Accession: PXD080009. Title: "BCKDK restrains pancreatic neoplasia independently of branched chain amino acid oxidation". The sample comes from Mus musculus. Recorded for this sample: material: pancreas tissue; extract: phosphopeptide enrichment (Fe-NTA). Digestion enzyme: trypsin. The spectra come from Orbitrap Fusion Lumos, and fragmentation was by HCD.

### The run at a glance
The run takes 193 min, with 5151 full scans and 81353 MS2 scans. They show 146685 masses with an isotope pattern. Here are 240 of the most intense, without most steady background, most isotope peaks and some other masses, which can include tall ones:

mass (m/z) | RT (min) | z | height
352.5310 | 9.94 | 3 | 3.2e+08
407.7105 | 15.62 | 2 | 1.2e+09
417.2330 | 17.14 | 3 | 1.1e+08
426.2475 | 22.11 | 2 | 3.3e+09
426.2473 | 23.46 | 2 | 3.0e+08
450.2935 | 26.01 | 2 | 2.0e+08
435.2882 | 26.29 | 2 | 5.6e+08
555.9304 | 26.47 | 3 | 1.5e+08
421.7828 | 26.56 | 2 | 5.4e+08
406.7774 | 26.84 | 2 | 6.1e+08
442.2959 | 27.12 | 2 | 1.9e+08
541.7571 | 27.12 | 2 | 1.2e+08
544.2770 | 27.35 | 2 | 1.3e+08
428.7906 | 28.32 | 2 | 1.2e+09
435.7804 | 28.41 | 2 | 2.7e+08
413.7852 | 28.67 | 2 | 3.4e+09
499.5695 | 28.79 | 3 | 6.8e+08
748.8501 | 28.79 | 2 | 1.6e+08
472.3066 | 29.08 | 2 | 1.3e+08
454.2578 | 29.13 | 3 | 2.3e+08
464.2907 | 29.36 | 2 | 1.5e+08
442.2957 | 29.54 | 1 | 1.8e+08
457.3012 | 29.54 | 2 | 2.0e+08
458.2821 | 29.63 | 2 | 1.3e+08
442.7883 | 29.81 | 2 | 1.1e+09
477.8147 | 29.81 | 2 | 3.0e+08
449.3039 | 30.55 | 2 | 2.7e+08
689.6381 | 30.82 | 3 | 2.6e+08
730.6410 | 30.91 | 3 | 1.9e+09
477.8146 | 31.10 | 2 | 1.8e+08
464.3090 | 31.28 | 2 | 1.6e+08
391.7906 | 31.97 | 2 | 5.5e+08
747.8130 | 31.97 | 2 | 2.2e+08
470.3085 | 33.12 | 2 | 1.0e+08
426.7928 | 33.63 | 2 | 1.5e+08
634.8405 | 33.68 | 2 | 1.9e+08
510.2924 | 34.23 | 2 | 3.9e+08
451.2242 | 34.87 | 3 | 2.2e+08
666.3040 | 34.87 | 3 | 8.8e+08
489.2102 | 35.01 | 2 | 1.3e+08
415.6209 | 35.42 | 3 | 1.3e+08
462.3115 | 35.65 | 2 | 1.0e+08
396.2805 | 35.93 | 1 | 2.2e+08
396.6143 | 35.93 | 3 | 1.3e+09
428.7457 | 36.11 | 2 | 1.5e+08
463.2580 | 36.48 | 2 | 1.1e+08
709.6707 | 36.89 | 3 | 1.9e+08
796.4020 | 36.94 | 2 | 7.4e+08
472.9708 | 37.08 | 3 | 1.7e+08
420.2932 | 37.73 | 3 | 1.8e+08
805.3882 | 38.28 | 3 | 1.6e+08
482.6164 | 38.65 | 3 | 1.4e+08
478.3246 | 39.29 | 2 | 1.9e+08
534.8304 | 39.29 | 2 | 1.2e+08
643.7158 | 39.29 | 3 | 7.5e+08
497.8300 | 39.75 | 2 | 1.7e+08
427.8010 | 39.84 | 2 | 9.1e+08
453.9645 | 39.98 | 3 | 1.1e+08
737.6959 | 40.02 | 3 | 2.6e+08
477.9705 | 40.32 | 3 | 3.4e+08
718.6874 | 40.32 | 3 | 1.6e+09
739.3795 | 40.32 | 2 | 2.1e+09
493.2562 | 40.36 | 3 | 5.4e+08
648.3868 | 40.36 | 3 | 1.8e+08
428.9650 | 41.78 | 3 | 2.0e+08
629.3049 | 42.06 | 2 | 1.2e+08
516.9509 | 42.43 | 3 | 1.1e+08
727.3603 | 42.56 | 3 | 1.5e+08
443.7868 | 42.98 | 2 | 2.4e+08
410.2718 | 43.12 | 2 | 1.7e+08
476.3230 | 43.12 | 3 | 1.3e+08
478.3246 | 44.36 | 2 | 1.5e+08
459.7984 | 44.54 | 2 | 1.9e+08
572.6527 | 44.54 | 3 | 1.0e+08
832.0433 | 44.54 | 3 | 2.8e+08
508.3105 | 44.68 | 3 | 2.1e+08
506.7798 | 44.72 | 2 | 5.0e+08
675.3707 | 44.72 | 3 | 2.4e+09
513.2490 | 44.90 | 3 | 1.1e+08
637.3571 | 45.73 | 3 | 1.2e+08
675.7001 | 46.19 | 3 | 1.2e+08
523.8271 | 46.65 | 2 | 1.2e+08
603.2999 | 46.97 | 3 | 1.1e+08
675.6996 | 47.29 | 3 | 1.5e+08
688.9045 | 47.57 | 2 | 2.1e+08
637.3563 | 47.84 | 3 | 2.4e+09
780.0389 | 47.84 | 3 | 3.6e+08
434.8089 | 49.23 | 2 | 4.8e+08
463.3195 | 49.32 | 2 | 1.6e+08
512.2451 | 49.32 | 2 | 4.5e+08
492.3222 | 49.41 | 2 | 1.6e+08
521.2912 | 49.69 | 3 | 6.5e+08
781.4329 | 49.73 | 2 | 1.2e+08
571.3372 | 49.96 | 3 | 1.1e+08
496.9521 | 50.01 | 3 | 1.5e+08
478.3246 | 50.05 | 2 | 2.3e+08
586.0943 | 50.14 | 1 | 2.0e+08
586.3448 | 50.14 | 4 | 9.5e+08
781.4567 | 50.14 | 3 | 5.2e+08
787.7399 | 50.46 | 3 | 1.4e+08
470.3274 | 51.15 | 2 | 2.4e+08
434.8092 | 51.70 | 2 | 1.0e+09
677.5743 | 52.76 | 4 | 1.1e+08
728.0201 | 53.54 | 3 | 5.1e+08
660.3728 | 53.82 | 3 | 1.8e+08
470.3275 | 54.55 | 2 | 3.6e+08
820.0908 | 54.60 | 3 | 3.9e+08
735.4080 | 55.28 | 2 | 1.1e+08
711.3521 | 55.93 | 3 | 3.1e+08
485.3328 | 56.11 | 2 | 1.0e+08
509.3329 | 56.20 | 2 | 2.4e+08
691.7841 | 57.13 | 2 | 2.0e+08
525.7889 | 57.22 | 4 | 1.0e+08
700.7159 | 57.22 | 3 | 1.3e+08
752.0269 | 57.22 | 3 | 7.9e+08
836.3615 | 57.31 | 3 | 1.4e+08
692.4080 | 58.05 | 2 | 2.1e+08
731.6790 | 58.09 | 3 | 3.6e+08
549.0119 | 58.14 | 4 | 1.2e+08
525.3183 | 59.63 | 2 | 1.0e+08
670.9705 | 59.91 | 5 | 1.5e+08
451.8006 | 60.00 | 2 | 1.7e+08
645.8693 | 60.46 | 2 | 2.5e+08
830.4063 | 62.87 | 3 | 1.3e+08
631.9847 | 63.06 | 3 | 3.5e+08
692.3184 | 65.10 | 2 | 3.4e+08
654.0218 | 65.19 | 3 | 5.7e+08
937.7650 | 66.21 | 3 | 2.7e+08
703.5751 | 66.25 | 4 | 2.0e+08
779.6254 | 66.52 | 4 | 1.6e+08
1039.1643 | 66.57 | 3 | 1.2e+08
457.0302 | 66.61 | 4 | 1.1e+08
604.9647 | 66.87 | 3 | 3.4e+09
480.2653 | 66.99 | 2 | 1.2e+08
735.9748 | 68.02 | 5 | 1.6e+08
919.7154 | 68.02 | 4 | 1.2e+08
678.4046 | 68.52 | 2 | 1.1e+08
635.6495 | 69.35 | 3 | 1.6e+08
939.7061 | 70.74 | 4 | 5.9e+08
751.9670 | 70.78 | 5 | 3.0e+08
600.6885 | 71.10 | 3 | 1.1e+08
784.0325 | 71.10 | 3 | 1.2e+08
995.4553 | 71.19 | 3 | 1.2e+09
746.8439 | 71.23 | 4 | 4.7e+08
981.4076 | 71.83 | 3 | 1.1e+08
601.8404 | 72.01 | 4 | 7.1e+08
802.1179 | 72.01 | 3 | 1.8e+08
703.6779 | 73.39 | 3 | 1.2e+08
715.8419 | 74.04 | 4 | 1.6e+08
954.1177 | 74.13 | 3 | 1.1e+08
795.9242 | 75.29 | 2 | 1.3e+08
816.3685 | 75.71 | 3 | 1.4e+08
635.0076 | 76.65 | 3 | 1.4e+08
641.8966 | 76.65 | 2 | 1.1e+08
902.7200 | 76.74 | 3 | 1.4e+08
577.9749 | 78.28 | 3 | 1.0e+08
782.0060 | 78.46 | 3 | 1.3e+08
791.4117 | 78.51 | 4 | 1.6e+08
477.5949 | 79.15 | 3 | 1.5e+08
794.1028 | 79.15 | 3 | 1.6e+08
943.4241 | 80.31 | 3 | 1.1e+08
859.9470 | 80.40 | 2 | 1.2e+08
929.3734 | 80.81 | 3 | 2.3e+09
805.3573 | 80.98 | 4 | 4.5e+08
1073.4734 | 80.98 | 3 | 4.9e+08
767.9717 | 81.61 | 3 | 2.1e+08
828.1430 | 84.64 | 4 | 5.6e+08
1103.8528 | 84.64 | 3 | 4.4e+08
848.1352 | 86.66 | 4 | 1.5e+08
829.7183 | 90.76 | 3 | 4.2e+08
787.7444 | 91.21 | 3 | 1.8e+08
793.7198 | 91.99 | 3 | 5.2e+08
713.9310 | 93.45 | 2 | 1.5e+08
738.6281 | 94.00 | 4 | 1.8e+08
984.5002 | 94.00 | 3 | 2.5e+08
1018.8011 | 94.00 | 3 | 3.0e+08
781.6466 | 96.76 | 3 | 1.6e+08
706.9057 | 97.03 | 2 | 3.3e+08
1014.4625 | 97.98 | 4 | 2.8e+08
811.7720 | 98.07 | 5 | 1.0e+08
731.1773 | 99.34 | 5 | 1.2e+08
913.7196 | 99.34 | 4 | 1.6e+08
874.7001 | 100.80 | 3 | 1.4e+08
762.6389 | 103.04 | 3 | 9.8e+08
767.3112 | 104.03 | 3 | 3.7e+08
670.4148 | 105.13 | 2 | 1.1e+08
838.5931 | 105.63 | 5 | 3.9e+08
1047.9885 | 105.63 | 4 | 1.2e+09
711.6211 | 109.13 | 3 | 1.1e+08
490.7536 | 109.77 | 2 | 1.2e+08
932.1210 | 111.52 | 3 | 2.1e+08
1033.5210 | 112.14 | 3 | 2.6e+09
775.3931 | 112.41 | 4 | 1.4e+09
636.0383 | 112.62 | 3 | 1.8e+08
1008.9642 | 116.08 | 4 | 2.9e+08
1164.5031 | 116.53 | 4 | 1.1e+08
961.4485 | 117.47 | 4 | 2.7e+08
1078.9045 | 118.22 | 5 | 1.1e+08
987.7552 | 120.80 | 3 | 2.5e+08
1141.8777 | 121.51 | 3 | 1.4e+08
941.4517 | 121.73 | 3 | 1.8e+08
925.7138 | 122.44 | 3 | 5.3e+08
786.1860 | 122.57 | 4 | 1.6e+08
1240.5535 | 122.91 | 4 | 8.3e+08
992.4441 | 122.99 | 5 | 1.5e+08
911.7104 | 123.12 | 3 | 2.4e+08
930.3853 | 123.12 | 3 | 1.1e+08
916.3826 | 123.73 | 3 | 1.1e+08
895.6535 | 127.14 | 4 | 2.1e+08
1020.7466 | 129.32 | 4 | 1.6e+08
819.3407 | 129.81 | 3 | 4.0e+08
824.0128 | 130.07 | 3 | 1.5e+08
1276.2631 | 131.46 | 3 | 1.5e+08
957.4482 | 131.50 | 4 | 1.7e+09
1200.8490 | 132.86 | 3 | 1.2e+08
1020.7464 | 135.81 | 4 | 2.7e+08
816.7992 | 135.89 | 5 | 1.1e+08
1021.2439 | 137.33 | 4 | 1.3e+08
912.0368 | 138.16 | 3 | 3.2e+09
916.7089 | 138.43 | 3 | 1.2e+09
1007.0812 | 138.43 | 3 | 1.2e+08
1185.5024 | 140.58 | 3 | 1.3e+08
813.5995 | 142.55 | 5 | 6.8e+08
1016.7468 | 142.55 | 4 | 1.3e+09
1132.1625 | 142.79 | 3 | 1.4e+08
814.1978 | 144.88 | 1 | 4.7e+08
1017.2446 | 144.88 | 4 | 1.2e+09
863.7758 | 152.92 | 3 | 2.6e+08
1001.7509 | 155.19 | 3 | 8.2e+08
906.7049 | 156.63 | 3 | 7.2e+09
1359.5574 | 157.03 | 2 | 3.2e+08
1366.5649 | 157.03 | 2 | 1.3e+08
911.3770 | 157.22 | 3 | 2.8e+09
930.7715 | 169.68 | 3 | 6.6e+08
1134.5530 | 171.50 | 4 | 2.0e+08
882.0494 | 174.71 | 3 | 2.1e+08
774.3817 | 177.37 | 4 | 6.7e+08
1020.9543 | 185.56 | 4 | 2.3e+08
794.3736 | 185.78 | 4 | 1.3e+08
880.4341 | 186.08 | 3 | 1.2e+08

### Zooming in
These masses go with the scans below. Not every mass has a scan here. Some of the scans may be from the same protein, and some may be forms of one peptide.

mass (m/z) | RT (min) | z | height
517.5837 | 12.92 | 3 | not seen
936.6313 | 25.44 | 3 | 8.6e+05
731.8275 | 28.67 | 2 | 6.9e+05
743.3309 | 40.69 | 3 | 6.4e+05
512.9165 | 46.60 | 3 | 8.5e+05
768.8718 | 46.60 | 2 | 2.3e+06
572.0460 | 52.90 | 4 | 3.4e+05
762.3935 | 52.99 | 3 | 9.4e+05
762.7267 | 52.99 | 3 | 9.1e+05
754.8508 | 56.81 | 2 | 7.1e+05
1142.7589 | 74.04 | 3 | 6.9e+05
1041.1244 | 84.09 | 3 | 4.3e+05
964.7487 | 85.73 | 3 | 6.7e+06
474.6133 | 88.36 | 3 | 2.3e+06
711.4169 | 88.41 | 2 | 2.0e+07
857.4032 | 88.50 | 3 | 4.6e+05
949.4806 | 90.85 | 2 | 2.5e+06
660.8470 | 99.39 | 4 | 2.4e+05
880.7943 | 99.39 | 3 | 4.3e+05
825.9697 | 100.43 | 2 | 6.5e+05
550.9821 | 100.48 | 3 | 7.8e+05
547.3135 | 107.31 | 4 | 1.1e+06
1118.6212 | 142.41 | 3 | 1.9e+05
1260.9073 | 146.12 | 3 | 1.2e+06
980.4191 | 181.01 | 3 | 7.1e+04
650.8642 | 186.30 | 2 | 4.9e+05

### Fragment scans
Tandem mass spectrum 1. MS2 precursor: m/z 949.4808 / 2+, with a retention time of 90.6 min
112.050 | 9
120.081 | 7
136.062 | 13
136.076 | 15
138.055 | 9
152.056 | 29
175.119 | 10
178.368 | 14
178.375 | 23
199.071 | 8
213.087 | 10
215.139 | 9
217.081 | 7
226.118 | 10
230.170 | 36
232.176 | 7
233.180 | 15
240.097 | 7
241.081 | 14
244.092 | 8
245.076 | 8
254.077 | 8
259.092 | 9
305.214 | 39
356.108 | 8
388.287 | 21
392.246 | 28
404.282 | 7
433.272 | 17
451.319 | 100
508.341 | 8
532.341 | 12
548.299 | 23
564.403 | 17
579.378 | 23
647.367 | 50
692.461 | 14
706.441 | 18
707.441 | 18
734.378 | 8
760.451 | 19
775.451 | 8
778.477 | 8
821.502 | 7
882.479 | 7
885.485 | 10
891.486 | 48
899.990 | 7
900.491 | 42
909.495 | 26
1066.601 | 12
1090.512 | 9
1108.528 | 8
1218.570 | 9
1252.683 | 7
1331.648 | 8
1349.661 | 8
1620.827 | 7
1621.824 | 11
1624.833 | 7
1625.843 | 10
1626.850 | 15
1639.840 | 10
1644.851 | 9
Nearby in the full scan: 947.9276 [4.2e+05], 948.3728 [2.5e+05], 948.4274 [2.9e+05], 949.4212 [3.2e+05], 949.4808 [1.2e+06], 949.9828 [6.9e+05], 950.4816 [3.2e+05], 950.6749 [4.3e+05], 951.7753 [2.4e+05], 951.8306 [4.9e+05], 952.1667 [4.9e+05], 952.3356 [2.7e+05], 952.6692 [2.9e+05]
Sequences that fit:
- [+304.2071]-SSS[+79.9663]WGSTEQLK[+304.2071], medium, 70%
- [+304.2071]-SS[+79.9663]SWGSTEQLK[+304.2071], very low, 30%
Annotation under the best match: y1 at 451.319, y2 at 564.403, y3 at 692.461, y4 at 821.502, y7 at 1066.601, y8 at 1252.683, b1 at 392.246, b3-98 at 548.299, b4-98 at 734.378, b8-98 at 1108.528, b10-98 at 1349.661, precursor-98(2+) at 900.491, cleaved tag at 305.214

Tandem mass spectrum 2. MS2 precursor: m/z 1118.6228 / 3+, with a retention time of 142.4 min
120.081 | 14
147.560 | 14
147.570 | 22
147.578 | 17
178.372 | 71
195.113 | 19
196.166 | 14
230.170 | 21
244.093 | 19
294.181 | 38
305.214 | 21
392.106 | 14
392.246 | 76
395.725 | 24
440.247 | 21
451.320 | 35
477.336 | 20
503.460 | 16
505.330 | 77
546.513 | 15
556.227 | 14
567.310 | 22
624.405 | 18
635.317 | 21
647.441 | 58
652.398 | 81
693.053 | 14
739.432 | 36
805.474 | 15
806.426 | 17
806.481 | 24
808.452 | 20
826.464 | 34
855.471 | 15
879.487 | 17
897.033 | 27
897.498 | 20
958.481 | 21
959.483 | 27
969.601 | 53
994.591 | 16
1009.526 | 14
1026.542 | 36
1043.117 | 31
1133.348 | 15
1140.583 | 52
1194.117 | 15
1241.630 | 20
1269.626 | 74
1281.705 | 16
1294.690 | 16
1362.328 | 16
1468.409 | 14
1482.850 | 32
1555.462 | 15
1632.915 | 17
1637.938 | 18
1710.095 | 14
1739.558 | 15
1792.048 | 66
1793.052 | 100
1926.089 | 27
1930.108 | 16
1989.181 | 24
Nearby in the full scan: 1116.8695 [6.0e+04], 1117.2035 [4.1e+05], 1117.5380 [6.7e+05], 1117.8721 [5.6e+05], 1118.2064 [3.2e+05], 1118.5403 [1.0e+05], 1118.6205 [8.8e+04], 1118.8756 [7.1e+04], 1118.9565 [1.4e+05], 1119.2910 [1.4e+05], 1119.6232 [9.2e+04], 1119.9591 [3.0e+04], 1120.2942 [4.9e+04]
Sequences that fit:
- [+304.2071]-SLFSSAENEPPVPLVGNWRPPQPVK[+304.2071], high, 99%
Annotation: y1 at 451.320, y3 at 647.441, y6 at 969.601, y10 at 1482.850, y13 at 1792.048, y15(2+) at 994.591, y16(2+) at 1043.117, b1 at 392.246, b2 at 505.330, b3 at 652.398, b4 at 739.432, b5 at 826.464, b6 at 897.498, b7 at 1026.542, b8 at 1140.583, b9 at 1269.626, b5-18 at 808.452, b6-18 at 879.487, a2 at 477.336, a3 at 624.405, a9 at 1241.630, internal-PP at 195.113, internal-EN at 244.093, internal-PPV at 294.181, immonium F at 120.081, cleaved tag at 305.214, y13 13C at 1793.052

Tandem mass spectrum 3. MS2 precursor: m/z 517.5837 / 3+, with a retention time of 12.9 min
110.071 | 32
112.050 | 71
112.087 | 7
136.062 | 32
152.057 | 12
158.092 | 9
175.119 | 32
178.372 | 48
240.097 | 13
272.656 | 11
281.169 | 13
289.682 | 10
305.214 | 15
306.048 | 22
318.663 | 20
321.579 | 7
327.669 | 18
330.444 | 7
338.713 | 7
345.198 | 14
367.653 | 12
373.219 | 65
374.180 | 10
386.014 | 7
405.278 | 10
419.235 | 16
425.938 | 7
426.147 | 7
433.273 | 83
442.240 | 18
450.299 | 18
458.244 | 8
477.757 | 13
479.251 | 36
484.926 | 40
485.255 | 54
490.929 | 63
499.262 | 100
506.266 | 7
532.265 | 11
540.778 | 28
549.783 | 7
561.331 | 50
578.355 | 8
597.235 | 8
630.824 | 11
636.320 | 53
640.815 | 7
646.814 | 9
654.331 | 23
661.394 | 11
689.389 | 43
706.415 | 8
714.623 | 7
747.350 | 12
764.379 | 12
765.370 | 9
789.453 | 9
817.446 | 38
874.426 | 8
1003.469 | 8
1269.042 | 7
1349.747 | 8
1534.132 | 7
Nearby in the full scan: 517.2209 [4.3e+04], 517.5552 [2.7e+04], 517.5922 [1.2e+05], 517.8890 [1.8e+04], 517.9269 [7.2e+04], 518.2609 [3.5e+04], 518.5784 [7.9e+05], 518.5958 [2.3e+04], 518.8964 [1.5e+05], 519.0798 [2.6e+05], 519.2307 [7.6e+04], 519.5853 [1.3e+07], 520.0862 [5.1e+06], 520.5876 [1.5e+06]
Sequences that fit:
- [+304.2071]-QQQQHGS[+79.9663]PTR, high, 99%
Annotation: y1 at 175.119, y3 at 373.219, y5 at 597.235, y6(2+) at 367.653, b1 at 433.273, b2 at 561.331, b3 at 689.389, b4 at 817.446, b5(2+) at 477.757, b6(2+) at 506.266, y1-17 at 158.092, y4-98 at 442.240, y5-98 at 499.262, y6-98 at 636.320, y6-98(2+) at 318.663, y7-98 at 764.379, b7-98(2+) at 540.778, a1 at 405.278, a3 at 661.394, a4 at 789.453, precursor-98(3+) at 484.926, immonium H at 110.071, immonium R-17 at 112.087, cleaved tag at 305.214

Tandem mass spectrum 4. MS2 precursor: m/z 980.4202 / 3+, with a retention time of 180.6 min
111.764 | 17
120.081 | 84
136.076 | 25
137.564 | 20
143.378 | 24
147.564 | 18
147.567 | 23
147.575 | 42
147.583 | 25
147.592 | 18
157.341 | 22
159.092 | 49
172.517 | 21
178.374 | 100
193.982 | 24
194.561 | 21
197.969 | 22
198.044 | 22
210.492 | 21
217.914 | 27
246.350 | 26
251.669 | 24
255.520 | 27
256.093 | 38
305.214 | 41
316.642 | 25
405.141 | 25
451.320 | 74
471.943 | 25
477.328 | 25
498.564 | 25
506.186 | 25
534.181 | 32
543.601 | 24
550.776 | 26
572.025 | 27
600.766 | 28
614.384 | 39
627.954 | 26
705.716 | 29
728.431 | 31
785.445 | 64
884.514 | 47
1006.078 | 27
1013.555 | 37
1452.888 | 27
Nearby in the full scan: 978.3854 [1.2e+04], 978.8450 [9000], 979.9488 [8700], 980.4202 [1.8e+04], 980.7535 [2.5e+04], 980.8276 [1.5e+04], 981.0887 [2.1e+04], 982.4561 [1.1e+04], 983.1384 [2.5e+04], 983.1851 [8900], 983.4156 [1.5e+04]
Sequences that fit:
- [+42.0106]-SGS[+79.9663]YDEASEEITDSFWEVGNYK[+304.2071], low, 45%
- [+42.0106]-S[+79.9663]GSYDEASEEITDSFWEVGNYK[+304.2071], very low, 20%
- [+42.0106]-SGSYDEASEEITDS[+79.9663]FWEVGNYK[+304.2071], very low, 15%
- [+42.0106]-SGSYDEAS[+79.9663]EEITDSFWEVGNYK[+304.2071], very low, 10%
- something else, very low, 10%
Annotation under the best match: y1 at 451.320, y2 at 614.384, y3 at 728.431, y4 at 785.445, y5 at 884.514, y6 at 1013.555, b3-98 at 256.093, b5-98 at 534.181, immonium F at 120.081, immonium Y at 136.076, immonium W at 159.092, cleaved tag at 305.214

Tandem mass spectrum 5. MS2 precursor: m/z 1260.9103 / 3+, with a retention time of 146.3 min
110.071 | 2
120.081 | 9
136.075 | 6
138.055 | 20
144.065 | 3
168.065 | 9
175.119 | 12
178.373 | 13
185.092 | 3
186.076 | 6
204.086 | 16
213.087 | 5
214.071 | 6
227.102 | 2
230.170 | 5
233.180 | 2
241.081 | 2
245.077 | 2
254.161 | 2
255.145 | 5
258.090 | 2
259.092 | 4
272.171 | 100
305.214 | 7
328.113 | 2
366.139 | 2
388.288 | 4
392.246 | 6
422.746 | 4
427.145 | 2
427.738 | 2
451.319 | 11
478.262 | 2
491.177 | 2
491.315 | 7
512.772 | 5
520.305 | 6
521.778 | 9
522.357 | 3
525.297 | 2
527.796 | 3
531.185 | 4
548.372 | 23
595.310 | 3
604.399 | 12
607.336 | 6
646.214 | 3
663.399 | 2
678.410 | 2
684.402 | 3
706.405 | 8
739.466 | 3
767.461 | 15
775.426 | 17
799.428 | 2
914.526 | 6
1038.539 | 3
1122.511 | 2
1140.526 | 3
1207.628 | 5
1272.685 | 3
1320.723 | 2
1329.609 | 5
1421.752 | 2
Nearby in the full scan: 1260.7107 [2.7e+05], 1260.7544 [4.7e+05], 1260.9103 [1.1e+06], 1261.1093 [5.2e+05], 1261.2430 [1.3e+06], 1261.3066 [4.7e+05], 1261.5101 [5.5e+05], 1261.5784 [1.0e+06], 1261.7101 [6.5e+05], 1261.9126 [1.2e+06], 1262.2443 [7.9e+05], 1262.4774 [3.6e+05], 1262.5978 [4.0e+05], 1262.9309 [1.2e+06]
Sequences that fit:
- [+304.2071]-SQSVS[+79.9663]PTSFLTISNEGSEESPC[+57.0215]SADDLLADPR, fairly high, 85%
- something else, very low, 15%
Annotation: y1 at 175.119, y2 at 272.171, y6 at 684.402, y7 at 799.428, y12 at 1329.609, b1 at 392.246, b2 at 520.305, b3 at 607.336, b4 at 706.405, y2-18 at 254.161, y2-17 at 255.145, b5-98 at 775.426, b8-18 at 1140.526, b9-98 at 1207.628, b11-98 at 1421.752, a4 at 678.410, internal-SP at 185.092, internal-DP at 213.087, internal-EE-18 at 241.081, internal-PC[+57.0215] at 258.090, internal-EE at 259.092, internal-PC[+57.0215]SAD at 531.185, internal-PC[+57.0215]SADD at 646.214, immonium F at 120.081, cleaved tag at 305.214

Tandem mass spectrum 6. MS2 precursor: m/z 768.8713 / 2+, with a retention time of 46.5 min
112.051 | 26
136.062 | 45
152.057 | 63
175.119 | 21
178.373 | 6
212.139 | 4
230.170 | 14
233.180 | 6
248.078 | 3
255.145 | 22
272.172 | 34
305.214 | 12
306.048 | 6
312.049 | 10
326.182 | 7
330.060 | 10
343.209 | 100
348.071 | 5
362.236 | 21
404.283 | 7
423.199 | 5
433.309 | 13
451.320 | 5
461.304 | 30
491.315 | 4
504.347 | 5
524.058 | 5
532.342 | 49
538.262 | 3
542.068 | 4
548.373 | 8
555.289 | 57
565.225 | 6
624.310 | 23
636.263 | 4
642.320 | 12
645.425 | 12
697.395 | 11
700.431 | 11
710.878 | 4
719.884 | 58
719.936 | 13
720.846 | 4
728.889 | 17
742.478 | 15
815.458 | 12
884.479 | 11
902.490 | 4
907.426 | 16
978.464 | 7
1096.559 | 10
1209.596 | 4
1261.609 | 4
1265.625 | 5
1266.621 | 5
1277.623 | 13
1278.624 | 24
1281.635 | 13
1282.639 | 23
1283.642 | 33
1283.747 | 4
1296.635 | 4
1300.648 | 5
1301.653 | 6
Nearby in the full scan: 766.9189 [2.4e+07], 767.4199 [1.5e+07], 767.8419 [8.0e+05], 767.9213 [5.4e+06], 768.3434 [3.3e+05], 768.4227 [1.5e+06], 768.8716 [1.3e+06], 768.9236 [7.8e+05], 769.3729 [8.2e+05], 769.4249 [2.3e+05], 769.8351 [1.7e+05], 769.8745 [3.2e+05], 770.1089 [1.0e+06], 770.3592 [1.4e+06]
Sequences that fit:
- [+304.2071]-GVAPADS[+79.9663]PDAPR, high, 99%
Annotation: y1 at 175.119, y2 at 272.172, y3 at 343.209, y5 at 555.289, b1 at 362.236, b2 at 461.304, b3 at 532.342, b5 at 700.431, b6 at 815.458, y2-17 at 255.145, y3-17 at 326.182, y5-17 at 538.262, y6-98 at 624.310, y9-98 at 907.426, y10-98 at 978.464, b7-98 at 884.479, b9-98 at 1096.559, a2 at 433.309, a3 at 504.347, precursor-98(2+) at 719.884, cleaved tag at 305.214

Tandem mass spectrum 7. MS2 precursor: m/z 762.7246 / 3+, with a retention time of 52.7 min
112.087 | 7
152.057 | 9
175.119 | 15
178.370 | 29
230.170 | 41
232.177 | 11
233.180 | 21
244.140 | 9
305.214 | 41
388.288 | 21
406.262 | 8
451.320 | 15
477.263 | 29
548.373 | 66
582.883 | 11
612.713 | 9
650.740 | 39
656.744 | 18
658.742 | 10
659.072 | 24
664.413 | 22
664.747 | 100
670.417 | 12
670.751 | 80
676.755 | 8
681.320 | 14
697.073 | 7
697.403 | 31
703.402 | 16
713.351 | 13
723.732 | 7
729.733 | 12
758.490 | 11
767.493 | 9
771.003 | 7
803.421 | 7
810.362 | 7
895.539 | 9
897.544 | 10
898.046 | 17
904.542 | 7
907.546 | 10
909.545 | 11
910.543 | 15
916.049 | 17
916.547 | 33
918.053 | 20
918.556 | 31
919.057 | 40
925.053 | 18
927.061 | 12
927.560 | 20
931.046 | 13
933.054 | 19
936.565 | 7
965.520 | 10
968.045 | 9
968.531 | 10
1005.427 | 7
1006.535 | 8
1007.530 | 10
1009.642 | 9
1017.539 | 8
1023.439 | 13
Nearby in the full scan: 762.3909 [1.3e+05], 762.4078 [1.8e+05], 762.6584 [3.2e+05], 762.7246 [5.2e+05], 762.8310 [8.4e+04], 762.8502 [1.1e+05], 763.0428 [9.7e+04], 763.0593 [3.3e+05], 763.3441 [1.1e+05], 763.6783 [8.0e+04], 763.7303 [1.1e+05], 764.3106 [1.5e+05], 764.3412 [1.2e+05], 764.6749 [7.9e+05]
Sequences that fit:
- [+304.2071]-TC[+57.0215]DEGSS[+79.9663]PSK[+304.2071]PK[+304.2071] as its M+1 isotope, low, 45%
- [+304.2071]-TC[+57.0215]DEGS[+79.9663]SPSK[+304.2071]PK[+304.2071] as its M+1 isotope, very low, 25%
- something else, very low, 30%
Annotation under the best match: y1 at 451.320, y2 at 548.373, y5(2+) at 582.883, b1 at 406.262, b3 at 681.320, b4 at 810.362, b7-98 at 1023.439, precursor-98(3+) at 729.733, cleaved tag at 305.214

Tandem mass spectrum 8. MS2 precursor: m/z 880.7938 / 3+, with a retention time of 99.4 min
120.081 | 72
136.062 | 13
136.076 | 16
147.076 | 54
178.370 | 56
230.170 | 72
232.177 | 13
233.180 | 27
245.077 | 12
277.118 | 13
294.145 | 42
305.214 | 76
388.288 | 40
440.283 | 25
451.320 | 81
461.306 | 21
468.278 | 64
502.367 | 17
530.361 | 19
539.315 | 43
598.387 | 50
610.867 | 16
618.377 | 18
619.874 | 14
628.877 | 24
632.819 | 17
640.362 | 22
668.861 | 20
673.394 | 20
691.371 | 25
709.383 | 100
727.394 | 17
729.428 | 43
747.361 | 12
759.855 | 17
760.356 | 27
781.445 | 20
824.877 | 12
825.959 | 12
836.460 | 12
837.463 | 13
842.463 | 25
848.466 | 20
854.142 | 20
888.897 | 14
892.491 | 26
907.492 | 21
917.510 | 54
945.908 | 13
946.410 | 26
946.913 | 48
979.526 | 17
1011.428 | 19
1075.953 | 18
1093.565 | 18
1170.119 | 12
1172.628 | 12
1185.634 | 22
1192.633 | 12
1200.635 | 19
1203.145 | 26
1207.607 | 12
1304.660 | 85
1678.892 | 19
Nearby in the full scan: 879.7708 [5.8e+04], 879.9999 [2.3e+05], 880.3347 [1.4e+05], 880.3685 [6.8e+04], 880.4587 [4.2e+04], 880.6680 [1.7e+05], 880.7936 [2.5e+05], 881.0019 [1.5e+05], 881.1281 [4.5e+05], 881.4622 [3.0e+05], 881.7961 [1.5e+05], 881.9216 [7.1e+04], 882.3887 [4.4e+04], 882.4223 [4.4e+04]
Sequences that fit:
- [+304.2071]-YATS[+79.9663]PK[+304.2071]PNNSYMFK[+304.2071], high, 99%
Annotation: y1 at 451.320, y2 at 598.387, y3 at 729.428, y4 at 892.491, y5 at 979.526, y6 at 1093.565, y7 at 1207.607, y8 at 1304.660, y10(2+) at 917.510, b1 at 468.278, b2 at 539.315, b3 at 640.362, b6(2+) at 668.861, b4-98 at 709.383, b6-98(2+) at 619.874, b10-98(2+) at 825.959, b11-98(2+) at 907.492, a1 at 440.283, internal-PK[+304.2071]-28 at 502.367, internal-PK[+304.2071] at 530.361, immonium F at 120.081, immonium Y at 136.076, cleaved tag at 305.214

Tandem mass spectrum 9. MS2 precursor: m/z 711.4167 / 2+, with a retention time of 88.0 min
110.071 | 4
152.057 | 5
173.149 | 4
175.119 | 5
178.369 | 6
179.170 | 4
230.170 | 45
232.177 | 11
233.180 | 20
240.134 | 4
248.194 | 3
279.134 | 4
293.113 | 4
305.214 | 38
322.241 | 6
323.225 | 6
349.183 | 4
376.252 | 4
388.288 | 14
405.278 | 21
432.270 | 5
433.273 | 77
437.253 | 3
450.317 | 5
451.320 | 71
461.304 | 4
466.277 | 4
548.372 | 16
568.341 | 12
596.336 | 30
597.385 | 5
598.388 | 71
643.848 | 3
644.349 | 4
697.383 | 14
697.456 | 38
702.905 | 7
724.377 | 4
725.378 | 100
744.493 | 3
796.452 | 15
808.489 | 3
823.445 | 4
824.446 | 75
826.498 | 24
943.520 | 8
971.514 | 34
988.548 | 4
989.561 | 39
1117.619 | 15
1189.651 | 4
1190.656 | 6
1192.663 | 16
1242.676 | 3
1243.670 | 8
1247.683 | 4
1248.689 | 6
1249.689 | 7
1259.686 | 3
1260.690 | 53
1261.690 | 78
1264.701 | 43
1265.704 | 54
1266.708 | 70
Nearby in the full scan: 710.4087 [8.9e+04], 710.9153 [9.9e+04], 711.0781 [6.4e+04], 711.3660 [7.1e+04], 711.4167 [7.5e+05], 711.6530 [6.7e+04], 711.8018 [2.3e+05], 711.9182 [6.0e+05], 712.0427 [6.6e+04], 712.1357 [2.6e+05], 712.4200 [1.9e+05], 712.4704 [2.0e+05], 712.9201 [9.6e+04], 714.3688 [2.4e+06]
Sequences that fit:
- [+304.2071]-SFGEVFK[+304.2071], fairly high, 85%
- something else, very low, 15%
Annotation: y1 at 451.320, y2 at 598.388, y3 at 697.456, y4 at 826.498, b3 at 596.336, b4 at 725.378, b5 at 824.446, b6 at 971.514, y4-18 at 808.489, a3 at 568.341, a4 at 697.383, a5 at 796.452, a6 at 943.520, precursor-17(2+) at 702.905, cleaved tag at 305.214

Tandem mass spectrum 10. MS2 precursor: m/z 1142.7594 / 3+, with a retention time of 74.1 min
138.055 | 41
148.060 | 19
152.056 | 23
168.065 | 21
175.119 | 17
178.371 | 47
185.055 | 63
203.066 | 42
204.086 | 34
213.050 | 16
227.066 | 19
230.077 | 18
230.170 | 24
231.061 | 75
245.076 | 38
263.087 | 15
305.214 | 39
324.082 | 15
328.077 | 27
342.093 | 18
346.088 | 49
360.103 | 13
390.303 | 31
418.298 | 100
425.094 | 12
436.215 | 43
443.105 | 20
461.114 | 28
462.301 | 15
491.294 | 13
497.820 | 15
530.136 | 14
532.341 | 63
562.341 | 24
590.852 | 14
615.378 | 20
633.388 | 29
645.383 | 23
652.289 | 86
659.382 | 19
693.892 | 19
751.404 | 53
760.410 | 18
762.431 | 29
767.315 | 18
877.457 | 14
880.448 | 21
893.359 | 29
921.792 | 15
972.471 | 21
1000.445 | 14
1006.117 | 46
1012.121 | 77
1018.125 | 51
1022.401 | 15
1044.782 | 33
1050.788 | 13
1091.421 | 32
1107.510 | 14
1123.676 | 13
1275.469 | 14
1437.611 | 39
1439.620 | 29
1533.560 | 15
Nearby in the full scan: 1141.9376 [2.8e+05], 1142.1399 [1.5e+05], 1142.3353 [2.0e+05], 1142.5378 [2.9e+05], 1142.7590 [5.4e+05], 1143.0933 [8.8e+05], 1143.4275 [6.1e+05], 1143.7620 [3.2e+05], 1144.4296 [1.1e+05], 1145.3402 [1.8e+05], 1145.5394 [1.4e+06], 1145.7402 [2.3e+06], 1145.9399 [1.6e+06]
Sequences that fit: no confident match

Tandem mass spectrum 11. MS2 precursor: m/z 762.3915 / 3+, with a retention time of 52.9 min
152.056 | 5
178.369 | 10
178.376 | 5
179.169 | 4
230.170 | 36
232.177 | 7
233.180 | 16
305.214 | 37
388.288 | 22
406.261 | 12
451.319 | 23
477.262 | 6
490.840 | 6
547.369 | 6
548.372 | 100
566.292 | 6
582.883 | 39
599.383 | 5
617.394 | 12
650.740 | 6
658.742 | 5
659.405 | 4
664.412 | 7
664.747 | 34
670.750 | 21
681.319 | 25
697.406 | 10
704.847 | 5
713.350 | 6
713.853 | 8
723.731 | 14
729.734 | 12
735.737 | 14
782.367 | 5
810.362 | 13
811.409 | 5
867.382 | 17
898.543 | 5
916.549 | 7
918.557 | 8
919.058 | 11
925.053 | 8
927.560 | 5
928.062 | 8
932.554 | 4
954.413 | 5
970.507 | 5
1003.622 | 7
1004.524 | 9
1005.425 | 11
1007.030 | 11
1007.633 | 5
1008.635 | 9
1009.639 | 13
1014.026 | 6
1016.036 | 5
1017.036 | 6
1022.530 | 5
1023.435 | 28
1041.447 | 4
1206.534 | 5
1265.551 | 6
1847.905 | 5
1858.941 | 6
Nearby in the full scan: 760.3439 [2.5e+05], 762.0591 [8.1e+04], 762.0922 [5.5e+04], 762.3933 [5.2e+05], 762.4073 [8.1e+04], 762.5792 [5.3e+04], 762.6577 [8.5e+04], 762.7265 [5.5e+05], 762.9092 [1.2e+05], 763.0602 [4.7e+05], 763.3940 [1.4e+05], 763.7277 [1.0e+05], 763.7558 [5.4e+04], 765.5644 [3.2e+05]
Sequences that fit:
- [+304.2071]-TC[+57.0215]DEGSS[+79.9663]PSK[+304.2071]PK[+304.2071], fairly high, 95%
Annotation: y1 at 451.319, y2 at 548.372, y3(2+) at 490.840, y5(2+) at 582.883, b1 at 406.261, b2 at 566.292, b3 at 681.319, b4 at 810.362, b5 at 867.382, b6 at 954.413, y6-98(2+) at 617.394, b7-98 at 1023.435, a4 at 782.367, precursor-98(3+) at 729.734, cleaved tag at 305.214

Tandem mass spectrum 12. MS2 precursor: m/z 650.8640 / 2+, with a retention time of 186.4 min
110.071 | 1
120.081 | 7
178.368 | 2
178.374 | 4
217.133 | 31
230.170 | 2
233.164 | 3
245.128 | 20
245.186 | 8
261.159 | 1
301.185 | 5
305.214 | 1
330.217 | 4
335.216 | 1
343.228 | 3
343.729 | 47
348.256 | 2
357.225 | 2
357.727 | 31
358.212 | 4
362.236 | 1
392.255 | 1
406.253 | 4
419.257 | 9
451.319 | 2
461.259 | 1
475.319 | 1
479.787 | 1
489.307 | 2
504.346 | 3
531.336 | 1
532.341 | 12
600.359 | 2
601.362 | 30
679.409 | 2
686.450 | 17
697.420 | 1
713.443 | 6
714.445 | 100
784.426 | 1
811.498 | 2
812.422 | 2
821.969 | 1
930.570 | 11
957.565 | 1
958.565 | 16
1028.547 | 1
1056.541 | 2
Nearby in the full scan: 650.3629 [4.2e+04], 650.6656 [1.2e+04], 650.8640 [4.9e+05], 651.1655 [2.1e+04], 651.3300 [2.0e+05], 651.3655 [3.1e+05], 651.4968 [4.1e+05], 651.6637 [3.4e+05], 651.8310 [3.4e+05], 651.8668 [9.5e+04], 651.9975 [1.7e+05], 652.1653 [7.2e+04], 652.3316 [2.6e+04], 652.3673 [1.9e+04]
Sequences that fit:
- [+304.2071]-NLS[+79.9663]LPFIL, high, 99%
Annotation: y2 at 245.186, y3 at 392.255, y4 at 489.307, b1 at 419.257, b2 at 532.341, b4 at 812.422, b6 at 1056.541, b3-98 at 601.362, b4-98 at 714.445, b5-98 at 811.498, b6-98 at 958.565, a2 at 504.346, a4 at 784.426, a6 at 1028.547, internal-PF-28 at 217.133, internal-FI-28 at 233.164, internal-PF at 245.128, internal-FI at 261.159, internal-LPF at 358.212, immonium F at 120.081, cleaved tag at 305.214

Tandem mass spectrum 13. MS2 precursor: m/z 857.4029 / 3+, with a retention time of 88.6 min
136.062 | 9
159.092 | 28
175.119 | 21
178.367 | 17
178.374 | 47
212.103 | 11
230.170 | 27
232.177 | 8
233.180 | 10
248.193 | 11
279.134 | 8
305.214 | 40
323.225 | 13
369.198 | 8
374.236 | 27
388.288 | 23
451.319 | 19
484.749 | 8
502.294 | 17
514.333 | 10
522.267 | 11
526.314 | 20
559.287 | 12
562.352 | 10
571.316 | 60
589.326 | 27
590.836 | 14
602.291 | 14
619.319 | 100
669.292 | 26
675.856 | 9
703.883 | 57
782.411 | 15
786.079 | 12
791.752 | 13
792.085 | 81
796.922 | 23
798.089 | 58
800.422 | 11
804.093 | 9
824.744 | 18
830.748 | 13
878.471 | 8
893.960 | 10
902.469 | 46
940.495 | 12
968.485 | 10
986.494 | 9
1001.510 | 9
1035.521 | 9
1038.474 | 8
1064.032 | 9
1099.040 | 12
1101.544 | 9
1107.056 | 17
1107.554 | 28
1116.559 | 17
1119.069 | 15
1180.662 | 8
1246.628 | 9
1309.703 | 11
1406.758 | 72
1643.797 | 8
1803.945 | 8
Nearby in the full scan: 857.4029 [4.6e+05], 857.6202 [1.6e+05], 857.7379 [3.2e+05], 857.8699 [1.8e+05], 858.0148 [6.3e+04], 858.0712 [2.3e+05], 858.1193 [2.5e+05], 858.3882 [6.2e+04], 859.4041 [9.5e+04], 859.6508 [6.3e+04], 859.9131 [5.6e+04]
Sequences that fit:
- [+304.2071]-S[+79.9663]QS[+79.9663]PNWPEEK[+304.2071]PPSYR, high, 99%
Annotation: y1 at 175.119, y4 at 522.267, y5 at 619.319, y6(2+) at 526.314, y7 at 1180.662, y7(2+) at 590.836, y8 at 1309.703, y9 at 1406.758, y9(2+) at 703.883, y10(2+) at 796.922, y12 at 1803.945, y12(2+) at 902.469, y5-17 at 602.291, y12-17(2+) at 893.960, b2-98 at 502.294, b3-98 at 669.292, precursor-98(3+) at 824.744, immonium W at 159.092, cleaved tag at 305.214

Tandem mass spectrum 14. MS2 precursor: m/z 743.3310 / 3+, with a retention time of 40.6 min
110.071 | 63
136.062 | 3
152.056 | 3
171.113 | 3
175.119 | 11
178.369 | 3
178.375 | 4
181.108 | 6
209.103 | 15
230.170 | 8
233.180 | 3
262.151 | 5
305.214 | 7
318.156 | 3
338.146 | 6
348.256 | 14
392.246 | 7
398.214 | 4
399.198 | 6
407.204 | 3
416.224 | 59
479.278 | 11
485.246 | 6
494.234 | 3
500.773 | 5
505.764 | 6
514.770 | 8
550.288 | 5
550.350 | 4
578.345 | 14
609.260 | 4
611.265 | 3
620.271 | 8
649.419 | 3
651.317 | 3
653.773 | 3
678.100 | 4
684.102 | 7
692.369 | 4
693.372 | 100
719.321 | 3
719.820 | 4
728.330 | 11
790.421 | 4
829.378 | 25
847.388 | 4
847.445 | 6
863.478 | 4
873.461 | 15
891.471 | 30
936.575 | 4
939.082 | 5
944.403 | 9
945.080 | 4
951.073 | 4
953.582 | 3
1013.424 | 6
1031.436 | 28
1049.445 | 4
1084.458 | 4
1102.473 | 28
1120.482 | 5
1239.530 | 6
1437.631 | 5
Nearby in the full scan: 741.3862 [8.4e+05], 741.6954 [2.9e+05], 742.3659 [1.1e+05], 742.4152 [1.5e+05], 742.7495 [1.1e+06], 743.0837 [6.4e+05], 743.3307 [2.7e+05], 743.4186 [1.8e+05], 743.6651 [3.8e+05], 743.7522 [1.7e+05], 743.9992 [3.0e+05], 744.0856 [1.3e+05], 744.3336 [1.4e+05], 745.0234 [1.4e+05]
Sequences that fit:
- [+304.2071]-SSVDPTHASDTGGES[+79.9663]PGSR, high, 99%
Annotation: y1 at 175.119, y2 at 262.151, y4 at 416.224, b1 at 392.246, b2 at 479.278, b3 at 578.345, b4 at 693.372, b5 at 790.421, b6 at 891.471, b7(2+) at 514.770, b8(2+) at 550.288, b10(2+) at 651.317, y4-18 at 398.214, y4-17 at 399.198, y5-98 at 485.246, y8-98 at 728.330, y9-98 at 829.378, y10-98 at 944.403, y11-98 at 1031.436, y12-98 at 1102.473, y13-98 at 1239.530, y13-98(2+) at 620.271, y15-98 at 1437.631, y15-98(2+) at 719.321, b6-18 at 873.461, b7-18(2+) at 505.764, a3 at 550.350, a6 at 863.478, internal-HA-28 at 181.108, internal-HA at 209.103, internal-PTHA at 407.204, internal-PTHAS at 494.234, internal-PTHASD at 609.260, immonium H at 110.071, cleaved tag at 305.214, y15-98(2+) 13C at 719.820

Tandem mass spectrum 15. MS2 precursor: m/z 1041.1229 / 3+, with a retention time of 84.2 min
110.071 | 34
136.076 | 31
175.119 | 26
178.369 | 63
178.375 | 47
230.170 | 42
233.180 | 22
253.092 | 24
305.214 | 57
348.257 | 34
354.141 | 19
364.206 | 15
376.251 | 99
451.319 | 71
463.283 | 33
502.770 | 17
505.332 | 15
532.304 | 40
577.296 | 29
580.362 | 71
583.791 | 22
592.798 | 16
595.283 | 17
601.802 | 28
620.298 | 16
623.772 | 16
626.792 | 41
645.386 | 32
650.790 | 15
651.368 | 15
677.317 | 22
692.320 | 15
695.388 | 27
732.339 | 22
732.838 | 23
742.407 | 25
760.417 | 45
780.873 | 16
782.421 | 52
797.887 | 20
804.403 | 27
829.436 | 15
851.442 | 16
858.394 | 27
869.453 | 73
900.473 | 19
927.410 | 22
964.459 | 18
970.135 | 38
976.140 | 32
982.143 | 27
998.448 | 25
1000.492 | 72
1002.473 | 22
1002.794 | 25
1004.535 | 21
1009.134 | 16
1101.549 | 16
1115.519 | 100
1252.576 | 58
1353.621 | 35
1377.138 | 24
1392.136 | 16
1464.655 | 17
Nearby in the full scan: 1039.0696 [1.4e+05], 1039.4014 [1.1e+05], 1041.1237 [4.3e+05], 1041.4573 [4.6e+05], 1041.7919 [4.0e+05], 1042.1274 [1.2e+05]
Sequences that fit:
- [+304.2071]-ASS[+79.9663]IDS[+79.9663]ASNTELQTHDMSSDEK[+304.2071], medium, 75%
- [+304.2071]-ASS[+79.9663]IDSAS[+79.9663]NTELQTHDMSSDEK[+304.2071], very low, 15%
- [+304.2071]-ASS[+79.9663]IDSASNT[+79.9663]ELQTHDMSSDEK[+304.2071], very low, 5%
Annotation under the best match: y1 at 451.319, y2 at 580.362, y3 at 695.388, y4 at 782.421, y5 at 869.453, y6 at 1000.492, y7 at 1115.519, y8 at 1252.576, y8(2+) at 626.792, y9 at 1353.621, y9(2+) at 677.317, y11(2+) at 797.887, b1 at 376.251, b2 at 463.283, b5 at 858.394, y5-18 at 851.442, y10-17 at 1464.655, y10-18(2+) at 732.339, y10-17(2+) at 732.838, b3-98 at 532.304, b4-98 at 645.386, b5-98 at 760.417, b6-98 at 927.410, b7-98 at 998.448, a1 at 348.257, internal-HD at 253.092, internal-THD at 354.141, immonium H at 110.071, cleaved tag at 305.214

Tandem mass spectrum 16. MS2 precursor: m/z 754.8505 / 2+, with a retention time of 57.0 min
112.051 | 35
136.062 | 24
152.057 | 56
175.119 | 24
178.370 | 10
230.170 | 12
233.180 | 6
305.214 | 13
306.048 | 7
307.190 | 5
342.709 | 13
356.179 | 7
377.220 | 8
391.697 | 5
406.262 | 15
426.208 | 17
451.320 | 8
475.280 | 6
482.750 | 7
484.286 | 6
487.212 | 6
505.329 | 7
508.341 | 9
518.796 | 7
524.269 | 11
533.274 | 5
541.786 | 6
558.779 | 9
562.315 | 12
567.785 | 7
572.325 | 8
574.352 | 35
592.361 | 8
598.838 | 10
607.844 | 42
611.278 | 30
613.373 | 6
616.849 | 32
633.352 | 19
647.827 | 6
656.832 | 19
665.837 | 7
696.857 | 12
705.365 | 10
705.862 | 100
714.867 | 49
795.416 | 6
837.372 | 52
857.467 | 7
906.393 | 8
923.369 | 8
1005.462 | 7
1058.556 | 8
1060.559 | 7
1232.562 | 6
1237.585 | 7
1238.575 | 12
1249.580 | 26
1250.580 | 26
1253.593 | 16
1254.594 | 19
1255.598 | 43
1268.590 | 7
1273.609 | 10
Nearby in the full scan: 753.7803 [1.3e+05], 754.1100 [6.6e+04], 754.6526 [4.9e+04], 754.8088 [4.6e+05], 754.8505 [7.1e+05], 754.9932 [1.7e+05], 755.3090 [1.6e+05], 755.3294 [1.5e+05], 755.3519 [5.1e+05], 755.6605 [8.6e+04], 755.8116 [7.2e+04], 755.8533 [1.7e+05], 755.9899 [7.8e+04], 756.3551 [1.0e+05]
Sequences that fit:
- [+304.2071]-TVS[+79.9663]PEGYSER, high, 99%
Annotation: y1 at 175.119, y5 at 611.278, y7 at 837.372, b1 at 406.262, b2 at 505.329, y8-98 at 906.393, y9-98 at 1005.462, b3-98 at 574.352, b6-98 at 857.467, precursor-98(2+) at 705.862, cleaved tag at 305.214

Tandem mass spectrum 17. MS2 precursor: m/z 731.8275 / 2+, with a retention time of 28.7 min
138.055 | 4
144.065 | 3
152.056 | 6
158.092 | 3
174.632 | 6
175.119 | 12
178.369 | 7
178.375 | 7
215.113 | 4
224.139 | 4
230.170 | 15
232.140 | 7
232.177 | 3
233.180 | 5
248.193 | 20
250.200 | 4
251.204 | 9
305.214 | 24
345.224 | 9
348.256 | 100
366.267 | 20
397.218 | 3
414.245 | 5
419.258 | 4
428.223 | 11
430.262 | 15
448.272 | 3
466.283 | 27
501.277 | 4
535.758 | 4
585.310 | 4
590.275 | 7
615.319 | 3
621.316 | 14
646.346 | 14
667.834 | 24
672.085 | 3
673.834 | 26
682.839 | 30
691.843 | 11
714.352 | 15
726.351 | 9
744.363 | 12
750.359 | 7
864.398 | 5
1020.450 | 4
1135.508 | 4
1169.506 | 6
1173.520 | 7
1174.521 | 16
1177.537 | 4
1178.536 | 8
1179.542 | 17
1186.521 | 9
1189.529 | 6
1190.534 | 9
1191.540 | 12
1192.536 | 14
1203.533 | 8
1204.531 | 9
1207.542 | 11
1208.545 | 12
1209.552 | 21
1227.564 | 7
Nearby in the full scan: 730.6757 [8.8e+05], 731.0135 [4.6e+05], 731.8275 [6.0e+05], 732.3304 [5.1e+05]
Sequences that fit:
- [+304.2071]-NSDENSS[+79.9663]IGR, fairly high, 95%
Annotation: y1 at 175.119, y2 at 232.140, y3 at 345.224, b1 at 419.258, b3 at 621.316, b4 at 750.359, b5 at 864.398, y1-17 at 158.092, y2-17 at 215.113, y4-98 at 414.245, y5-98 at 501.277, y6-98 at 615.319, y7-98 at 744.363, b7-98 at 1020.450, precursor-98(2+) at 682.839, cleaved tag at 305.214

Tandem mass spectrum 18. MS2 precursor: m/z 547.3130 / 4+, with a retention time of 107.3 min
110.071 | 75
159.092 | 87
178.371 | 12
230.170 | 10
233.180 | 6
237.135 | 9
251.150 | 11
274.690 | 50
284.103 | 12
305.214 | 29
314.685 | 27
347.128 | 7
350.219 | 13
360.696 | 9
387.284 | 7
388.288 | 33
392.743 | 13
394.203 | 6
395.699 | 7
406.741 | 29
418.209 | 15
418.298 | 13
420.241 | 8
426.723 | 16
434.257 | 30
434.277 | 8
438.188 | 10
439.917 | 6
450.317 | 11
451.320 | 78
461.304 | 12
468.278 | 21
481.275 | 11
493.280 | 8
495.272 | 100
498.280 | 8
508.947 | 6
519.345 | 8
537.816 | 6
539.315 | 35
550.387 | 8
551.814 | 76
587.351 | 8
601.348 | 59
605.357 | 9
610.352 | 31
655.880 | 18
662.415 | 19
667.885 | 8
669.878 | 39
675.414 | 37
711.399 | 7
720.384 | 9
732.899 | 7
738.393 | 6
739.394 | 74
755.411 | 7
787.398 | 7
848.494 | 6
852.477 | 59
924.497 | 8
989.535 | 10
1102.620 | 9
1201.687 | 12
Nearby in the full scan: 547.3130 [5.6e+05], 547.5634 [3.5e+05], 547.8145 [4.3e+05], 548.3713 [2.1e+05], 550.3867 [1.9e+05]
Sequences that fit:
- [+304.2071]-YAAELHLVHWNPK[+304.2071], high, 99%
Annotation: y1 at 451.320, y2(2+) at 274.690, y3 at 662.415, y4 at 848.494, y5(2+) at 493.280, y8(2+) at 667.885, b1 at 468.278, b2 at 539.315, b3 at 610.352, b4 at 739.394, b5 at 852.477, b6 at 989.535, b6(2+) at 495.272, b7 at 1102.620, b7(2+) at 551.814, b8 at 1201.687, b8(2+) at 601.348, b9(2+) at 669.878, b10(3+) at 508.947, a4 at 711.399, internal-VH at 237.135, internal-LH at 251.150, internal-HLV at 350.219, internal-HWN at 438.188, immonium H at 110.071, immonium W at 159.092, cleaved tag at 305.214

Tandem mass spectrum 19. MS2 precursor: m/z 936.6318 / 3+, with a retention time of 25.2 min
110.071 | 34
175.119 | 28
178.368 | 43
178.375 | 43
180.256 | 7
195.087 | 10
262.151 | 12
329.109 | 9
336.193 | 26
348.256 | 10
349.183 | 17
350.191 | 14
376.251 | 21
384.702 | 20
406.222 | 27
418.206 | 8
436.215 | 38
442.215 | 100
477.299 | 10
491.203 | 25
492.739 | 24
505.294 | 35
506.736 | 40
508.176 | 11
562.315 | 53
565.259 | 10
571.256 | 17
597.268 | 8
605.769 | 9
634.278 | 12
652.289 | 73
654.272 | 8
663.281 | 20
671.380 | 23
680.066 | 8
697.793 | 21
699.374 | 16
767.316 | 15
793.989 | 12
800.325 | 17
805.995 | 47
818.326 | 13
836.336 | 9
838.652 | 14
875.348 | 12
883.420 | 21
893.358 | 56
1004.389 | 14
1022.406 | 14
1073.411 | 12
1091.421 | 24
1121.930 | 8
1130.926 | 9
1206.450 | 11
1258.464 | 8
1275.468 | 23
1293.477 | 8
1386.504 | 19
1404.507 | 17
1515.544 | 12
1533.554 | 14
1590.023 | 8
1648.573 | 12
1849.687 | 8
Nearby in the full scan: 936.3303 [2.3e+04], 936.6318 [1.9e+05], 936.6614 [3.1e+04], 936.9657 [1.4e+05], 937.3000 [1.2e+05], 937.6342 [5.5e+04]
Sequences that fit:
- [+304.2071]-AEGHS[+79.9663]DEES[+79.9663]DS[+79.9663]EGS[+79.9663]DSESSSR, high, 99%
Annotation: y1 at 175.119, y2 at 262.151, y3 at 349.183, y4 at 436.215, y5 at 565.259, y6 at 652.289, y7 at 767.316, b1 at 376.251, b2 at 505.294, b3 at 562.315, b4 at 699.374, b4(2+) at 350.191, b6(2+) at 491.203, y4-18 at 418.206, y6-18 at 634.278, y8-98 at 836.336, y9-98 at 893.358, y10-98 at 1022.406, b5-98(2+) at 384.702, b6-98 at 883.420, b6-98(2+) at 442.215, b7-98(2+) at 506.736, b8-98(2+) at 571.256, a1 at 348.256, a2 at 477.299, a4 at 671.380, internal-GH at 195.087, immonium H at 110.071

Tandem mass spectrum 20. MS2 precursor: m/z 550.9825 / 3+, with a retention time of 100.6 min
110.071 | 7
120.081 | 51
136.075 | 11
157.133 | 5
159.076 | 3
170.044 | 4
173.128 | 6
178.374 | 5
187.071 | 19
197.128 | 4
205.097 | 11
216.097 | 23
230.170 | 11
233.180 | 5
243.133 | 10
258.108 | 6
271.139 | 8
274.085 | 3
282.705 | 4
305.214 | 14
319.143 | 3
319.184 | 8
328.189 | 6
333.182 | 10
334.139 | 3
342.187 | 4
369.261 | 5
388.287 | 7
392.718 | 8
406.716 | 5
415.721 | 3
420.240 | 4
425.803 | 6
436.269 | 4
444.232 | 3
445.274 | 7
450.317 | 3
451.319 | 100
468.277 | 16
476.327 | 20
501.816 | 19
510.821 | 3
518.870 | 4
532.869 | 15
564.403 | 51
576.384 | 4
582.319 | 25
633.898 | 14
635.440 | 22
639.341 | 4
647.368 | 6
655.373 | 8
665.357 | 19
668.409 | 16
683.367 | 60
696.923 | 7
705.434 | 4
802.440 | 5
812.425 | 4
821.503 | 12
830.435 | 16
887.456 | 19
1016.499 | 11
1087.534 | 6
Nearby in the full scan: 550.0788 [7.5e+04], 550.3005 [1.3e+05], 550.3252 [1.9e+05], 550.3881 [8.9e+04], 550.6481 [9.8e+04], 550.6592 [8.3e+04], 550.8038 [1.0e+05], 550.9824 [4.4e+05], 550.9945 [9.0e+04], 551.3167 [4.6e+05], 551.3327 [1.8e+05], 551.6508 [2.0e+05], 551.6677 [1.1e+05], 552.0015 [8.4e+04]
Sequences that fit:
- [+304.2071]-YNTFGEALK[+304.2071], high, 99%
Annotation: y1 at 451.319, y2 at 564.403, y2(2+) at 282.705, y3 at 635.440, y5 at 821.503, b1 at 468.277, b2 at 582.319, b3 at 683.367, b4 at 830.435, b5 at 887.456, b6 at 1016.499, b7 at 1087.534, b3-18 at 665.357, b4-18 at 812.425, a3 at 655.373, a4 at 802.440, internal-GE-28 at 159.076, internal-GE at 187.071, internal-FG at 205.097, internal-NT at 216.097, internal-GEA at 258.108, internal-FGE at 334.139, immonium F at 120.081, immonium Y at 136.075, cleaved tag at 305.214

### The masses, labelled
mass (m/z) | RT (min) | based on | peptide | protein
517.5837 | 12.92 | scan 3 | [+304.2071]-QQQQHGS[+79.9663]PTR | Fam117b
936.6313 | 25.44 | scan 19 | [+304.2071]-AEGHS[+79.9663]DEES[+79.9663]DS[+79.9663]EGS[+79.9663]DSESSSR | Stk26
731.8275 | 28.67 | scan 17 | [+304.2071]-NSDENSS[+79.9663]IGR | Lrba
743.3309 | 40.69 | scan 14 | [+304.2071]-SSVDPTHASDTGGES[+79.9663]PGSR | Lrba
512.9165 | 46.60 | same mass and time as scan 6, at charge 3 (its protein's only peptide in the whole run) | [+304.2071]-GVAPADS[+79.9663]PDAPR | Ankib1 (rests on one peptide)
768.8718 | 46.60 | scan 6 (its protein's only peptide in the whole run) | [+304.2071]-GVAPADS[+79.9663]PDAPR | Ankib1 (rests on one peptide)
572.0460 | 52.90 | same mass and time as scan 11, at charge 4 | [+304.2071]-TC[+57.0215]DEGSS[+79.9663]PSK[+304.2071]PK[+304.2071] | Nktr
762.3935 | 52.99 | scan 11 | [+304.2071]-TC[+57.0215]DEGSS[+79.9663]PSK[+304.2071]PK[+304.2071] | Nktr
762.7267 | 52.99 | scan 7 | [+304.2071]-TC[+57.0215]DEGSS[+79.9663]PSK[+304.2071]PK[+304.2071] as its M+1 isotope (only a guess) | Nktr, if the peptide is right
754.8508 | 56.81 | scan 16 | [+304.2071]-TVS[+79.9663]PEGYSER | Nktr
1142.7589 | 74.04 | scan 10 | unlabelled | -
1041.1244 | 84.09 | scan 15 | [+304.2071]-ASS[+79.9663]IDS[+79.9663]ASNTELQTHDMSSDEK[+304.2071] (site uncertain) | Lrba
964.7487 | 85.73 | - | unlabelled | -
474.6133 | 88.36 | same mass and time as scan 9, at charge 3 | [+304.2071]-SFGEVFK[+304.2071] | Stk26 (or a close relative)
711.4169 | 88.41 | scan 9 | [+304.2071]-SFGEVFK[+304.2071] | Stk26 (or a close relative)
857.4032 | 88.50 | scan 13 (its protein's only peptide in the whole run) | [+304.2071]-S[+79.9663]QS[+79.9663]PNWPEEK[+304.2071]PPSYR | Ildr1 (rests on one peptide)
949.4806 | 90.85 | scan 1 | [+304.2071]-SSS[+79.9663]WGSTEQLK[+304.2071] (site uncertain) | Fam117b
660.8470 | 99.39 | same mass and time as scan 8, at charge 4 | [+304.2071]-YATS[+79.9663]PK[+304.2071]PNNSYMFK[+304.2071] | Fam117b
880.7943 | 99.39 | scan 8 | [+304.2071]-YATS[+79.9663]PK[+304.2071]PNNSYMFK[+304.2071] | Fam117b
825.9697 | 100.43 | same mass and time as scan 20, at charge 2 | [+304.2071]-YNTFGEALK[+304.2071] | Ca3
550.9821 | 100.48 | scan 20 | [+304.2071]-YNTFGEALK[+304.2071] | Ca3
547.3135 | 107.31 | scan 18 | [+304.2071]-YAAELHLVHWNPK[+304.2071] | Ca3
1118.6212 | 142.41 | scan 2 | [+304.2071]-SLFSSAENEPPVPLVGNWRPPQPVK[+304.2071] | Ca3
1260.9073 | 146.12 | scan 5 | [+304.2071]-SQSVS[+79.9663]PTSFLTISNEGSEESPC[+57.0215]SADDLLADPR | Fam117b
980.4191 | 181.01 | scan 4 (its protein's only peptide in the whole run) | [+42.0106]-SGS[+79.9663]YDEASEEITDSFWEVGNYK[+304.2071] (site uncertain) | Pacsin1 (rests on one peptide)
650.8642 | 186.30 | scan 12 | [+304.2071]-NLS[+79.9663]LPFIL | Slc7a2

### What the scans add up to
- Scans 1, 3, 5 and 8: 4 peptides of Protein FAM117B (Fam117b, Q3U3E2). These scans cover residues 45-54, 266-276, 405-436 and 449-462 of its 584 residues.
- Scans 2, 18 and 20: 3 peptides of Carbonic anhydrase 3 (Ca3, P16015). These scans cover residues 114-135 and 227-251 of its 260 residues.
- Scans 9 and 19: 2 peptides of Serine/threonine-protein kinase 26 (Stk26, Q99JT2). These scans cover residues 34-40 and 296-316 of its 416 residues. 1 of the peptides could also come from a close relative.
- Scans 11 and 16: 2 peptides of NK-tumor recognition protein (Nktr, P30415). These scans cover residues 253-262 and 1054-1065 of its 1453 residues. Scan 7 may belong here too.
- Scans 14, 15 and 17: 3 peptides of Lipopolysaccharide-responsive and beige-like anchor protein (Lrba, Q9ESE1). These scans cover residues 988-1019 and 1756-1774 of its 2856 residues.